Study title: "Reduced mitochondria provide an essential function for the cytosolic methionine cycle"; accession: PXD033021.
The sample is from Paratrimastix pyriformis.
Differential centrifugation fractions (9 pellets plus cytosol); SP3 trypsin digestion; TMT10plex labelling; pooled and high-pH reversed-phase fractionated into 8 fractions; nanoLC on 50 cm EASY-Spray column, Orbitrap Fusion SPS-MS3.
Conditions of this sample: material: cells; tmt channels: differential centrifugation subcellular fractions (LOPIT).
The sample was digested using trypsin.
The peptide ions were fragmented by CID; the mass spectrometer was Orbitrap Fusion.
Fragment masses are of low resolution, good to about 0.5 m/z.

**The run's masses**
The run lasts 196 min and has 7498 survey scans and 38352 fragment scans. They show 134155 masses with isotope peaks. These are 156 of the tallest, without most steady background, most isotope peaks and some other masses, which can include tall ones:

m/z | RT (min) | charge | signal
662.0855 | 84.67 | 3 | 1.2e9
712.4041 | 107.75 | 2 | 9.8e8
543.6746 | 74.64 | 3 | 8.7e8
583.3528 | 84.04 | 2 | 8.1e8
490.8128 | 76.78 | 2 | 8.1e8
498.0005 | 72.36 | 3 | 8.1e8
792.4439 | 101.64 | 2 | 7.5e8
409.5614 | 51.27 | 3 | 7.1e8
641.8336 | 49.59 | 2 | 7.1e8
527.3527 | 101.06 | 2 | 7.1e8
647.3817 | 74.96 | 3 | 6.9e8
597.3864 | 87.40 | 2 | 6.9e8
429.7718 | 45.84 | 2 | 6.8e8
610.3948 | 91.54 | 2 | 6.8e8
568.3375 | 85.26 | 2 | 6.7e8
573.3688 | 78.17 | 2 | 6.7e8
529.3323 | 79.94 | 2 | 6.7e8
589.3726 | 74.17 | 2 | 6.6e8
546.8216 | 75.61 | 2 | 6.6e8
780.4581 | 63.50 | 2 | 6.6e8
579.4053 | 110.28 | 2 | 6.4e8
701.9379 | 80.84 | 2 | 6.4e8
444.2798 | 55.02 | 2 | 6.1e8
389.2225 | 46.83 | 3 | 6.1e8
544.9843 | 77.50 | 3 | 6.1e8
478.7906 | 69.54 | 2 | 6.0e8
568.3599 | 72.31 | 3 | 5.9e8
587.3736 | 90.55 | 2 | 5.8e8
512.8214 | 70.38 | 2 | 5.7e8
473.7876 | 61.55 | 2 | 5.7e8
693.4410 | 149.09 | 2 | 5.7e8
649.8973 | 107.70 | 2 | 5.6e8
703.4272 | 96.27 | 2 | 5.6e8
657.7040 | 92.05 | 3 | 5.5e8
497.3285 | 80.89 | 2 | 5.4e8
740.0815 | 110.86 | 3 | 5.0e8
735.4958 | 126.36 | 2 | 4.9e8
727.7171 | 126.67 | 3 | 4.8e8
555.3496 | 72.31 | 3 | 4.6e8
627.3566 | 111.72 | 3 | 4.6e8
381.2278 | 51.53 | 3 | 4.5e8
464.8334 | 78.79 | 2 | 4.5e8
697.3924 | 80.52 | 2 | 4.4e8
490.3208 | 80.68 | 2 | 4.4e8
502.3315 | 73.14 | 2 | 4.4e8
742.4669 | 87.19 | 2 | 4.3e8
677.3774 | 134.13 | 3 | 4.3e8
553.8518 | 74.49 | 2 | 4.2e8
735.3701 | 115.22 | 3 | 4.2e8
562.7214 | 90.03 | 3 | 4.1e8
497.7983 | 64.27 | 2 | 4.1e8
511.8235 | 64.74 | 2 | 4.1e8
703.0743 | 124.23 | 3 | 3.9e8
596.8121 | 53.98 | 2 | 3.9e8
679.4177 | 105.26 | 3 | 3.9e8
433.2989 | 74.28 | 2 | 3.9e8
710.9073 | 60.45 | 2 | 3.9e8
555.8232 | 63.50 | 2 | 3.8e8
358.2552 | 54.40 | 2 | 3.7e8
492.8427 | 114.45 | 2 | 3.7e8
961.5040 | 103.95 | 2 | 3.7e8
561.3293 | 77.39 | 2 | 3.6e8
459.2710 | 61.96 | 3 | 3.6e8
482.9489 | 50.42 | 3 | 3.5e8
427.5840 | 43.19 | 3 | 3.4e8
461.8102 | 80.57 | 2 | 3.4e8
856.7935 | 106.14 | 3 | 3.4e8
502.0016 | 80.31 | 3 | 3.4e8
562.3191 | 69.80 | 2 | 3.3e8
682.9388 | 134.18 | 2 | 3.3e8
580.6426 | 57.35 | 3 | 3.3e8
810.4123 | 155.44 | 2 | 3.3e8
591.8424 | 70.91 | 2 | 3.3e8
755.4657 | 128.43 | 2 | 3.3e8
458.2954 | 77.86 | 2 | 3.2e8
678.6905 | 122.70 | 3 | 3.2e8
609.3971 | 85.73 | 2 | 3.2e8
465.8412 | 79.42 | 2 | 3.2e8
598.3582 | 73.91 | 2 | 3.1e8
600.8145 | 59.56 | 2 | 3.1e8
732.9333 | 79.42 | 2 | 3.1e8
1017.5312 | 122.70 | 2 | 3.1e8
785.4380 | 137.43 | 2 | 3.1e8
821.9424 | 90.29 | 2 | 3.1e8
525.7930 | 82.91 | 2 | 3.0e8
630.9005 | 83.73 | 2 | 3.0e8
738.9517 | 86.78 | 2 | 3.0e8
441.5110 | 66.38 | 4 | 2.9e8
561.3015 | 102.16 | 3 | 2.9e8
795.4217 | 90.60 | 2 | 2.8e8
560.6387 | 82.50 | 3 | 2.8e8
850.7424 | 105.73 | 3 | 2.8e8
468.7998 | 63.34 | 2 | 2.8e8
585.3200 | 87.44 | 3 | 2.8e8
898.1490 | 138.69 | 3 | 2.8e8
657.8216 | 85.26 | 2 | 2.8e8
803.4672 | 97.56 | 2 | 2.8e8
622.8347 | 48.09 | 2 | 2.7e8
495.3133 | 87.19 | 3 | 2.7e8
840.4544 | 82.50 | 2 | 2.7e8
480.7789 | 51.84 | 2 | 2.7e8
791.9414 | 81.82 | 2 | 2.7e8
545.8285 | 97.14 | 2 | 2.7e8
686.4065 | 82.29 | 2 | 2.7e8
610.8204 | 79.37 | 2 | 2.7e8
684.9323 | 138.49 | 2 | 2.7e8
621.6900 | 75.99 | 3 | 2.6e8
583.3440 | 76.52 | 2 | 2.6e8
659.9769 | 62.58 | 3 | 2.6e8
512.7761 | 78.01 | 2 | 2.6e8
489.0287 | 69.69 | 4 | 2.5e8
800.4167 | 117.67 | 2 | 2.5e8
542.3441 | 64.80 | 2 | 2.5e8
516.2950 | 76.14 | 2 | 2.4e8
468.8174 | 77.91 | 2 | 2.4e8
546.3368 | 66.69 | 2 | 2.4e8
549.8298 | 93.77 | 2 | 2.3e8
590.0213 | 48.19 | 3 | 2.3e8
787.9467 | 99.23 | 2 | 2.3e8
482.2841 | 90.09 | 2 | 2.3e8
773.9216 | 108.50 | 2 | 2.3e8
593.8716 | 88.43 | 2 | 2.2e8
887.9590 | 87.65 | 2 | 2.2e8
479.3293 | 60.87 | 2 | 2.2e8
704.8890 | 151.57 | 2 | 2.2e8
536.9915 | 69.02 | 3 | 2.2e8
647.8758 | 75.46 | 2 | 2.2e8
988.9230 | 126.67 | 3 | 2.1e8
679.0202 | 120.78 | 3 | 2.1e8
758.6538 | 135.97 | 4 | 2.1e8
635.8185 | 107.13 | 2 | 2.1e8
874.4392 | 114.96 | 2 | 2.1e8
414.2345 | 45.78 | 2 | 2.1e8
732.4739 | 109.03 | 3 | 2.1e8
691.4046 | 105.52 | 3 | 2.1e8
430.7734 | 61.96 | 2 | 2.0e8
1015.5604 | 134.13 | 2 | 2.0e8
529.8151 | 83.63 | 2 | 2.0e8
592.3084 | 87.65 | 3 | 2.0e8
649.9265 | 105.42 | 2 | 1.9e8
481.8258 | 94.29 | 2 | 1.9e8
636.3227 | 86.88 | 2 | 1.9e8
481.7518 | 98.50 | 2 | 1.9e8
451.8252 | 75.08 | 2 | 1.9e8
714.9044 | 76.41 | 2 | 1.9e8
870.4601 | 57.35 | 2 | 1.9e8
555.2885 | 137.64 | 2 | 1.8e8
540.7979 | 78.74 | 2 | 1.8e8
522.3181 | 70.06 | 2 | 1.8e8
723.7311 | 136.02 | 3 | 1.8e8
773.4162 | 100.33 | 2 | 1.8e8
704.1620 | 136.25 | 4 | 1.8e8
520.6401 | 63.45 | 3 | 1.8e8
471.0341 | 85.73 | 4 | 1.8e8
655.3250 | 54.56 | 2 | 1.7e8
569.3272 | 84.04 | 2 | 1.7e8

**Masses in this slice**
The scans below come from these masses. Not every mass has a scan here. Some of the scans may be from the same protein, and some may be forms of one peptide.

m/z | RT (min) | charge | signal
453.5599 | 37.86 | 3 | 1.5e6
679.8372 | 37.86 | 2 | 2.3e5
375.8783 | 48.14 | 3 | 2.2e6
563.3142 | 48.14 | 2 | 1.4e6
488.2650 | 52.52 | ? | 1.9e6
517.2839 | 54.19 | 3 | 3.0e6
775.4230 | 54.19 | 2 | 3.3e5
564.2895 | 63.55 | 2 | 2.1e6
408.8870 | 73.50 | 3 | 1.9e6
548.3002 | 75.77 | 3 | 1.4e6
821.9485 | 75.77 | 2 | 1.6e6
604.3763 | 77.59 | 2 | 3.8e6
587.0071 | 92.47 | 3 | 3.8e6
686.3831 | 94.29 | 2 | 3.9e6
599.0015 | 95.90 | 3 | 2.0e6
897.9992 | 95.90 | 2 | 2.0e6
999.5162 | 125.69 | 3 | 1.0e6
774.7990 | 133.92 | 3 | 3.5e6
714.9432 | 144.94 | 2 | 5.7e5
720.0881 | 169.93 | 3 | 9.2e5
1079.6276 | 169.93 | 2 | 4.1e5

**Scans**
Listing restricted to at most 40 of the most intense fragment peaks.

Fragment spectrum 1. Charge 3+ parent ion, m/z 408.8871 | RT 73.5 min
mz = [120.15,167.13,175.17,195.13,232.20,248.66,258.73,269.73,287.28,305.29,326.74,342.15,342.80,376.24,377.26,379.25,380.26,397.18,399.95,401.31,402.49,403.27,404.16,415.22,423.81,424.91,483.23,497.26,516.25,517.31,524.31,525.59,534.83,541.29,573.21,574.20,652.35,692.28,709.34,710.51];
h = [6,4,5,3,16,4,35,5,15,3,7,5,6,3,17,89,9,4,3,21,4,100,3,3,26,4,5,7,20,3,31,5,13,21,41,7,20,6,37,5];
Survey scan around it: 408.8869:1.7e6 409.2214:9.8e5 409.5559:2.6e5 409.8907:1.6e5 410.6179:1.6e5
Fragment matches:
- 175.17: y1 +R
- 232.20: y2 +G
- 379.25: y3 +F
- 516.25: y4 +H
- 258.73: y4(2+)
- 573.21: y5 +G
- 287.28: y5(2+)
- 377.26: b1 +[TMT6plex]-F
- 524.31: b2 +F
- 652.35: b3 +Q
- 709.34: b4 +G
- 423.81: b5(2+) +H
- 497.26: b6(2+) +F
- 403.27: parent-18(3+)
- 120.15: immonium F
- 380.26: y3 iso1
- 517.31: y4 iso1
- 574.20: y5 iso1
- 710.51: b4 iso1
Possible sequences:
1. [TMT6plex]-FFQGHFGR | 0.99

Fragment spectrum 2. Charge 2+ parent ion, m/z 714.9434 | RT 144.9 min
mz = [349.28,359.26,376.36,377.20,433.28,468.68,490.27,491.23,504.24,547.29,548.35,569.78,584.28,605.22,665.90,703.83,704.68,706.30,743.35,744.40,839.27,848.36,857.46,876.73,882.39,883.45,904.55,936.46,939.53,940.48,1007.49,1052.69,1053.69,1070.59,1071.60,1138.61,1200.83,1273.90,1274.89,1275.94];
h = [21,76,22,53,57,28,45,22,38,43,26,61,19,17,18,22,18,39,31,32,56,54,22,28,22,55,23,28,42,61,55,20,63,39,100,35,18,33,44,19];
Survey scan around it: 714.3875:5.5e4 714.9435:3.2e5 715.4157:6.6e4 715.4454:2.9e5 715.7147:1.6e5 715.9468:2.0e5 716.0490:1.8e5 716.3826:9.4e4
Fragment matches:
- 359.26: y3 +LAR
- 882.39: y8
- 939.53: y9 +G
- 1052.69: y10 +L
- 377.20: b1 +[TMT6plex]-F
- 490.27: b2 +L
- 547.29: b3 +G
- 743.35: b5 +PV
- 1070.59: b8 +LVD
- 349.28: a1
Possible sequences:
1. [TMT6plex]-FLGPVLVDLAR | 0.99

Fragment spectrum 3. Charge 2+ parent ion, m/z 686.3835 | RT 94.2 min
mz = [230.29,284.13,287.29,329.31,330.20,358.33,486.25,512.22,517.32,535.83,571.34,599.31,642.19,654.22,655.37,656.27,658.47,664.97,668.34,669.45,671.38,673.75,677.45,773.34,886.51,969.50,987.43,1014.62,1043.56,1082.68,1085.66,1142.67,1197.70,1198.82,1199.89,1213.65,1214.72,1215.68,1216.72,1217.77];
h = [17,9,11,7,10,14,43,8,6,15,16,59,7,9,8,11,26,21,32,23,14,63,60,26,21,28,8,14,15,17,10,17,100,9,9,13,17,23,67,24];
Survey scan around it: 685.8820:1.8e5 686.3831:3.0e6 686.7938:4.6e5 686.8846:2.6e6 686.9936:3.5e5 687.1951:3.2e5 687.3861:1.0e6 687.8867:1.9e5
Fragment matches:
- 773.34: y6
- 886.51: y7 +L
- 1014.62: y8 +Q
- 1085.66: y9 +A
- 287.29: b1 +[TMT6plex]-G
- 358.33: b2 +A
- 486.25: b3 +Q
- 599.31: b4 +L
- 969.50: b7 +SPW
- 1082.68: b8 +I
- 1197.70: b9 +D
- 668.34: b5-18
- 330.20: a2
- 658.47: a5
- 571.34: a4 or y4-18
- 677.45: parent-18(2+)
- 1198.82: b9 iso1
Possible sequences:
1. [TMT6plex]-GAQLSPWIDR | 0.99

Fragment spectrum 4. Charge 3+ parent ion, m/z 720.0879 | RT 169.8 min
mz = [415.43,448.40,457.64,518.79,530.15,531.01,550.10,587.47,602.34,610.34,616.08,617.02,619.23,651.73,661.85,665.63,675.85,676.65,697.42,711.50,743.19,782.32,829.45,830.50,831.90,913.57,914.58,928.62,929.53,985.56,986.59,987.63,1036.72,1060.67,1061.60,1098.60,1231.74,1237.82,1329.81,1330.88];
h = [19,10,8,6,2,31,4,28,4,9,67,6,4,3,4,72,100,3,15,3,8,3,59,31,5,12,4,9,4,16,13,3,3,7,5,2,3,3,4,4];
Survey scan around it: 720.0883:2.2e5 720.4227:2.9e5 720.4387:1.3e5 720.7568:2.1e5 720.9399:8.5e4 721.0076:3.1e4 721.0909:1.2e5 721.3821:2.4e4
Fragment matches:
- 829.45: y7
- 415.43: y7(2+)
- 928.62: y8 +V
- 985.56: y9 +G
- 1098.60: y10 +I
- 550.10: y10(2+)
- 602.34: b4
- 913.57: b7 +PTL
- 457.64: b7(2+)
- 1060.67: b8 +F
- 531.01: b8(2+)
- 587.47: b9(2+) +I
- 616.08: b10(2+) +G
- 1329.81: b11 +V
- 665.63: b11(2+)
- 830.50: y7 iso1
- 914.58: b7 iso1
- 929.53: y8 iso1
- 1061.60: b8 iso1
- 1330.88: b11 iso1
Possible sequences:
1. [TMT6plex]-GISDPTLFIGVPPLAYLR | 0.90

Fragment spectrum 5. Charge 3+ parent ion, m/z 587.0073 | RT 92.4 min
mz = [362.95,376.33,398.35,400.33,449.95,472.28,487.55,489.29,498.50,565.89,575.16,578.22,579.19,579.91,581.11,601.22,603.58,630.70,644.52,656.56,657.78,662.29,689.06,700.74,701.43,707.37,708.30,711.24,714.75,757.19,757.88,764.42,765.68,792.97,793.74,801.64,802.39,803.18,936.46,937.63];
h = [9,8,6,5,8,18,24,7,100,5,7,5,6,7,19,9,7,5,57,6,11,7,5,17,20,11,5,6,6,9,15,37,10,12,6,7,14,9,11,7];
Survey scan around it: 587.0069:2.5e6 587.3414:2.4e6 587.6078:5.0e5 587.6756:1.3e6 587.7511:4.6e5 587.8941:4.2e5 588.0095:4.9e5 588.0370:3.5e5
Fragment matches:
- 472.28: y4
- 601.22: y5 +E
- 764.42: y6 +Y
- 936.46: y8 +GD
- 362.95: b4(2+)
- 498.50: b7(2+) +VGD
- 579.91: b8(2+) +Y
- 644.52: b9(2+) +E
- 700.74: b10(2+) +I
- 757.88: b11(2+) +L
- 792.97: b12(2+) +A
- 707.37: b4-17
- 581.11: parent-18(3+)
- 708.30: b4-17 iso1
- 937.63: y8 iso1
Possible sequences:
1. [TMT6plex]-RPLQVGDYEILAR | 0.99

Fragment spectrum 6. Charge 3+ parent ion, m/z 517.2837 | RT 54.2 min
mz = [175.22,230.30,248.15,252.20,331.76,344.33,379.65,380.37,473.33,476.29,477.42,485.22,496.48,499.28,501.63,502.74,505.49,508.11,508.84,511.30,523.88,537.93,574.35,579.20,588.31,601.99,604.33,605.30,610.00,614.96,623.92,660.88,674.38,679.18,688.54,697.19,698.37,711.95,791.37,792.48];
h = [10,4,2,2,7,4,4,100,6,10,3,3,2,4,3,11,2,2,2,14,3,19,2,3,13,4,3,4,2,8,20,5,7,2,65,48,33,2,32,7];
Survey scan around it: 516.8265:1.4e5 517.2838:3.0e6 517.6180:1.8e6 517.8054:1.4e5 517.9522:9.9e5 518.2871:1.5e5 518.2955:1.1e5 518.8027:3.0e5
Fragment matches:
- 175.22: y1 +R
- 476.29: y4 +TAE
- 605.30: y5 +E
- 791.37: y6 +W
- 380.37: b3(2+) +[TMT6plex]-K[TMT6plex]GD
- 537.93: b5(2+) +WE
- 623.92: b7(2+) +TA
- 688.54: b8(2+) +E
- 588.31: b6(2+) or y5-17
- 511.30: parent-18(3+)
- 477.42: y4 iso1
- 792.48: y6 iso1
Possible sequences:
1. [TMT6plex]-K[TMT6plex]GDWETAER | 0.99

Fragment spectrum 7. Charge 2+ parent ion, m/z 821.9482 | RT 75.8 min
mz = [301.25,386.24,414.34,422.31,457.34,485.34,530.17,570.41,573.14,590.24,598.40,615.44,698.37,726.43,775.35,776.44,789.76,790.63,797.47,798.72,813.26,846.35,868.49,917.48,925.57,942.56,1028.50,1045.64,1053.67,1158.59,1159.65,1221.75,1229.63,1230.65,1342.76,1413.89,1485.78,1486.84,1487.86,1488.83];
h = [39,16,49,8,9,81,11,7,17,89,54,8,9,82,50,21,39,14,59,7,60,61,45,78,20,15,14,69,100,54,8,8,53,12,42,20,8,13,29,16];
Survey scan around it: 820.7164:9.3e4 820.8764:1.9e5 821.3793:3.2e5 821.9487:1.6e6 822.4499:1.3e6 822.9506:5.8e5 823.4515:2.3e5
Fragment matches:
- 422.31: y3 +C[Carbamidomethyl]SR
- 590.24: y5 +PA
- 775.35: y7 +GQ
- 846.35: y8 +A
- 917.48: y9 +A
- 1045.64: y10 +Q
- 1158.59: y11 +L
- 1229.63: y12 +A
- 615.44: y12(2+)
- 1342.76: y13 +L
- 301.25: b1 +[TMT6plex]-A
- 414.34: b2 +L
- 485.34: b3 +A
- 598.40: b4 +L
- 726.43: b5 +Q
- 797.47: b6 +A
- 868.49: b7 +A
- 925.57: b8 +G
- 1053.67: b9 +Q
- 1221.75: b11 +PA
- 1028.50: y10-17
- 386.24: a2
- 457.34: a3
- 570.41: a4
- 698.37: a5
- 813.26: parent-18(2+)
- 776.44: y7 iso1
- 1159.65: y11 iso1
- 1230.65: y12 iso1
Possible sequences:
1. [TMT6plex]-ALALQAAGQPAC[Carbamidomethyl]SR | 0.99

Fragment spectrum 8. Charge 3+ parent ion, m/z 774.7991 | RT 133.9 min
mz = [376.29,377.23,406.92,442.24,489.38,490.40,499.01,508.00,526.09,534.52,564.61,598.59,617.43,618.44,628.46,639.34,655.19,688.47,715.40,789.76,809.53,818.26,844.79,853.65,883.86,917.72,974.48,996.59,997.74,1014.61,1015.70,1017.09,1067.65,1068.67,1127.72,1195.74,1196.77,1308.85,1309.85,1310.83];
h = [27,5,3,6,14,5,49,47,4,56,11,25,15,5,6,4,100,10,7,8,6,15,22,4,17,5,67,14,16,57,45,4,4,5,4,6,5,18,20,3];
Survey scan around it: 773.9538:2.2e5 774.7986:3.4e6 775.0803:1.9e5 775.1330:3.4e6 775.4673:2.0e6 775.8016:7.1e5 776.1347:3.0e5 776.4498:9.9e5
Fragment matches:
- 376.29: y1 +K[TMT6plex]
- 489.38: y2 +L
- 617.43: y3 +Q
- 688.47: y4 +A
- 1014.61: y7 +PQT
- 508.00: y7(2+)
- 1127.72: y8 +L
- 564.61: y8(2+)
- 628.46: y9(2+) +Q
- 715.40: b5
- 442.24: b7(2+) +PA
- 996.59: b8 +L
- 499.01: b8(2+)
- 1067.65: b9 +A
- 534.52: b9(2+)
- 1195.74: b10 +Q
- 598.59: b10(2+)
- 1308.85: b11 +L
- 655.19: b11(2+)
- 818.26: b14(2+) +PQT
- 974.48: b17(2+) +AQL
- 1309.85: y10-17
- 844.79: b15-18(2+)
- 377.23: y1 iso1
- 490.40: y2 iso1
- 618.44: y3 iso1
- 1015.70: y7 iso1
- 1196.77: b10 iso1
- 1310.83: y10-17 iso1
Possible sequences:
1. [TMT6plex]-LLGSDPALAQLPQTAQLK[TMT6plex] | 0.99

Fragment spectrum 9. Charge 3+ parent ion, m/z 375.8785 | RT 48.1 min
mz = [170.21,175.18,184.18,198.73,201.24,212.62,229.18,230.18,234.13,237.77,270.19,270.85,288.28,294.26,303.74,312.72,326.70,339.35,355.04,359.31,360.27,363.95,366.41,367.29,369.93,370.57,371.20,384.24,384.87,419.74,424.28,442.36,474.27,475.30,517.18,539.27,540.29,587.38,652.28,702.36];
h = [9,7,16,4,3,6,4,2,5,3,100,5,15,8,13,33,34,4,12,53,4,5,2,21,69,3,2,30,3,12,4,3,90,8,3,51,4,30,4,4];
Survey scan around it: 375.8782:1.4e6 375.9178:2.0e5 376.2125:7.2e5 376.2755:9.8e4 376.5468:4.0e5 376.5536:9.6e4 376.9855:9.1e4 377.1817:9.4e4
Fragment matches:
- 175.18: y1 +R
- 288.28: y2 +L
- 359.31: y3 +A
- 474.27: y4 +D
- 237.77: y4(2+)
- 587.38: y5 +L
- 294.26: y5(2+)
- 702.36: y6 +D
- 367.29: b1 +[TMT6plex]-H
- 184.18: b1(2+)
- 424.28: b2 +G
- 539.27: b3 +D
- 326.70: b4(2+) +L
- 384.24: b5(2+) +D
- 419.74: b6(2+) +A
- 339.35: a1
- 270.19: y2-18 or b3(2+)
- 369.93: parent-18(3+)
- 360.27: y3 iso1
- 475.30: y4 iso1
- 540.29: b3 iso1
Possible sequences:
1. [TMT6plex]-HGDLDALR | 0.99

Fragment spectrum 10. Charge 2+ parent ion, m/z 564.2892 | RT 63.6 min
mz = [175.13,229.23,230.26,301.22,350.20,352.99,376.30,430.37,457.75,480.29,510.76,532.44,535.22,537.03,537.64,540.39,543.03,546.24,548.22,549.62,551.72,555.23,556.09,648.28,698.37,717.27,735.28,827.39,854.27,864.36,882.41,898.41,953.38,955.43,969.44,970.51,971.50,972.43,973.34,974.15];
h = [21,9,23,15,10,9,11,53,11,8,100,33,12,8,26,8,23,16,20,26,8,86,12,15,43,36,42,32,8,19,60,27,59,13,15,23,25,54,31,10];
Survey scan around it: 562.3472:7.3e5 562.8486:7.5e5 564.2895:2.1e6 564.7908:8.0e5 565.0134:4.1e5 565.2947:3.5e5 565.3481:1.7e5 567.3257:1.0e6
Fragment matches:
- 175.13: y1 +R
- 480.29: y4 +SFA
- 698.37: y6 +MS
- 827.39: y7 +E
- 301.22: b1 +[TMT6plex]-A
- 430.37: b2 +E
- 648.28: b4 +MS
- 735.28: b5 +S
- 882.41: b6 +F
- 953.38: b7 +A
- 229.23: y2-17
- 376.30: y3-17
- 717.27: b5-18
- 864.36: b6-18
- 555.23: parent-18(2+)
Possible sequences:
1. [TMT6plex]-AEMSSFAR | 0.90

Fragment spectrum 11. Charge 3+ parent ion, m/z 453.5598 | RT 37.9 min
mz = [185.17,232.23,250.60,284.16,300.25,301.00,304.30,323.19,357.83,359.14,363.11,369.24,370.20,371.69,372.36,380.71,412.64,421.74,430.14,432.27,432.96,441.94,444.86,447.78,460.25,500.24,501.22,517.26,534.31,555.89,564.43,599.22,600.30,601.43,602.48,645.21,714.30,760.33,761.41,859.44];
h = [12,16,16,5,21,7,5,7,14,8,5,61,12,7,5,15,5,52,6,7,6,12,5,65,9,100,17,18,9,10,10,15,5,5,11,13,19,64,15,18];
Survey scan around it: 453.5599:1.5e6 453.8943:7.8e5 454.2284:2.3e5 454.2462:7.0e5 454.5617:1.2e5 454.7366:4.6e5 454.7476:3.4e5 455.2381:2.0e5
Fragment matches:
- 232.23: y2 +GR
- 369.24: y3 +H
- 185.17: y3(2+)
- 500.24: y4 +M
- 250.60: y4(2+)
- 599.22: y5 +V
- 300.25: y5(2+)
- 714.30: y6 +D
- 357.83: y6(2+)
- 421.74: y7(2+) +Q
- 359.14: b1 +[TMT6plex]-E
- 460.25: b2 +T
- 517.26: b3 +G
- 645.21: b4 +Q
- 323.19: b4(2+)
- 760.33: b5 +D
- 380.71: b5(2+)
- 859.44: b6 +V
- 430.14: b6(2+)
- 564.43: b8(2+) +MH
- 412.64: y7-18(2+)
- 371.69: b5-18(2+)
- 432.27: a2
- 447.78: parent-18(3+)
- 370.20: y3 iso1
- 501.22: y4 iso1
- 600.30: y5 iso1
- 761.41: b5 iso1
Possible sequences:
1. [TMT6plex]-ETGQDVMHGR | 0.99

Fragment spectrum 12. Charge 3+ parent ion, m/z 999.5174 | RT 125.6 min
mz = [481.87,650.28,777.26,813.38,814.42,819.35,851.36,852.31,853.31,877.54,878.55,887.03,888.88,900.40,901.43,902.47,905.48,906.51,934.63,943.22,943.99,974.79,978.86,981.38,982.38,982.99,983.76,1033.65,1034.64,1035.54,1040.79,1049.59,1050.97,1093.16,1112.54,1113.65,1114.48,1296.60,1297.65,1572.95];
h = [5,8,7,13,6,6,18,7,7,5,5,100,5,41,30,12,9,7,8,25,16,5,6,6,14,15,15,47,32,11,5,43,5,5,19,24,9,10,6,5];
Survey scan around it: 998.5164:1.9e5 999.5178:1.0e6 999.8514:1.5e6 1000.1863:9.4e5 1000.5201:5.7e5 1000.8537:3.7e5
Fragment matches:
- 650.28: y5
- 813.38: y6 +Y
- 900.40: y7 +S
- 1112.54: y9 +IV
- 1296.60: y11 +AI
- 905.48: b6
- 481.87: b7(2+) +G
- 1033.65: b8 +A
- 1572.95: b13
- 851.36: b14(2+) +Q
- 943.22: b16(2+) +AI
- 981.38: y8-18
- 1113.65: b9-17
- 982.38: y8-17 or y17(2+)
- 814.42: y6 iso1
- 901.43: y7 iso1
- 1034.64: b8 iso1
- 1114.48: b9-17 iso1
- 1297.65: y11 iso1
Possible sequences:
1. [TMT6plex]-IIASYQGAPADQQQAIIVSYNETMR | 0.90

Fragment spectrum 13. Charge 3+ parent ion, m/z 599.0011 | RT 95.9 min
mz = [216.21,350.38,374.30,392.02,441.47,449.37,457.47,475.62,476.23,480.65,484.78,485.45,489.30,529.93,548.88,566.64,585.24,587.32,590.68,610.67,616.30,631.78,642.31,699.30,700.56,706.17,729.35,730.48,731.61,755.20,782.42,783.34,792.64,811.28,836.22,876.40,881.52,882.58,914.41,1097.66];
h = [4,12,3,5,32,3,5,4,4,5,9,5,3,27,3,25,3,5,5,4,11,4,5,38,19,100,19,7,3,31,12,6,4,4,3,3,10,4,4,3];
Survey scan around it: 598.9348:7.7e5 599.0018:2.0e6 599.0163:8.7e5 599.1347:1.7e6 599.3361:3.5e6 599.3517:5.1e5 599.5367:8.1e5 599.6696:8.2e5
Fragment matches:
- 374.30: y3 +QAR
- 699.30: y6 +PEV
- 350.38: y6(2+)
- 914.41: y8 +SQ
- 755.20: y14(2+)
- 782.42: b6
- 881.52: b7 +V
- 441.47: b7(2+)
- 484.78: b8(2+) +S
- 548.88: b9(2+) +Q
- 783.34: b6 iso1
- 882.58: b7 iso1
Possible sequences:
1. [TMT6plex]-GLPIDGVSQPEVQAR | 0.90

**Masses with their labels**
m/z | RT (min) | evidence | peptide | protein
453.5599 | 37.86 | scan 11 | [TMT6plex]-ETGQDVMHGR | E3 ubiquitin-protein ligase (A0ABQ8UGX6)
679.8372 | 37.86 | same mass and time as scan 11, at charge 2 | [TMT6plex]-ETGQDVMHGR | E3 ubiquitin-protein ligase (A0ABQ8UGX6)
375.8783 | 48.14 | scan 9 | [TMT6plex]-HGDLDALR | E3 ubiquitin-protein ligase (A0ABQ8UGX6)
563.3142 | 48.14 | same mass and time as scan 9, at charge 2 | [TMT6plex]-HGDLDALR | E3 ubiquitin-protein ligase (A0ABQ8UGX6)
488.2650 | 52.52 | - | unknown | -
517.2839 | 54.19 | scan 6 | [TMT6plex]-K[TMT6plex]GDWETAER | E3 ubiquitin-protein ligase (A0ABQ8UGX6)
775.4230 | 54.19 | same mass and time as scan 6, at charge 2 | [TMT6plex]-K[TMT6plex]GDWETAER | E3 ubiquitin-protein ligase (A0ABQ8UGX6)
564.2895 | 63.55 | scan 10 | [TMT6plex]-AEMSSFAR | E3 ubiquitin-protein ligase (A0ABQ8UGX6)
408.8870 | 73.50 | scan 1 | [TMT6plex]-FFQGHFGR | E3 ubiquitin-protein ligase (A0ABQ8UGX6)
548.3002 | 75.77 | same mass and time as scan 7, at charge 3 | [TMT6plex]-ALALQAAGQPAC[Carbamidomethyl]SR | E3 ubiquitin-protein ligase (A0ABQ8UGX6)
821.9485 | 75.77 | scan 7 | [TMT6plex]-ALALQAAGQPAC[Carbamidomethyl]SR | E3 ubiquitin-protein ligase (A0ABQ8UGX6)
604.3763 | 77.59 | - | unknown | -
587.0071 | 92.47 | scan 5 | [TMT6plex]-RPLQVGDYEILAR | E3 ubiquitin-protein ligase (A0ABQ8UGX6)
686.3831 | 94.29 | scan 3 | [TMT6plex]-GAQLSPWIDR | E3 ubiquitin-protein ligase (A0ABQ8UGX6)
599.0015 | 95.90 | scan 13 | [TMT6plex]-GLPIDGVSQPEVQAR | E3 ubiquitin-protein ligase (A0ABQ8UGX6)
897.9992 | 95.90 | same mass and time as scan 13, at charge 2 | [TMT6plex]-GLPIDGVSQPEVQAR | E3 ubiquitin-protein ligase (A0ABQ8UGX6)
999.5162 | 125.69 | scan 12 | [TMT6plex]-IIASYQGAPADQQQAIIVSYNETMR | E3 ubiquitin-protein ligase (A0ABQ8UGX6)
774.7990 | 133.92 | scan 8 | [TMT6plex]-LLGSDPALAQLPQTAQLK[TMT6plex] | E3 ubiquitin-protein ligase (A0ABQ8UGX6)
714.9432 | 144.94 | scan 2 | [TMT6plex]-FLGPVLVDLAR | E3 ubiquitin-protein ligase (A0ABQ8UGX6)
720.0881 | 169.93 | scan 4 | [TMT6plex]-GISDPTLFIGVPPLAYLR | E3 ubiquitin-protein ligase (A0ABQ8UGX6)
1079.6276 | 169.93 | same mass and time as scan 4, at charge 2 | [TMT6plex]-GISDPTLFIGVPPLAYLR | E3 ubiquitin-protein ligase (A0ABQ8UGX6)

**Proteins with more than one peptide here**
- Scans 1, 2, 3, 4, 5, 6, 7, 8, 9, 10, 11, 12 and 13: 13 peptides of E3 ubiquitin-protein ligase (PAPYR_5673, A0ABQ8UGX6). These scans cover residues 2426-2433, 2444-2452, 2494-2501, 2778-2790, 3153-3167, 3210-3223, 3563-3581, 3647-3656, 4206-4215, 4859-4876, 5405-5429 and 5441-5458 of its 5991 residues.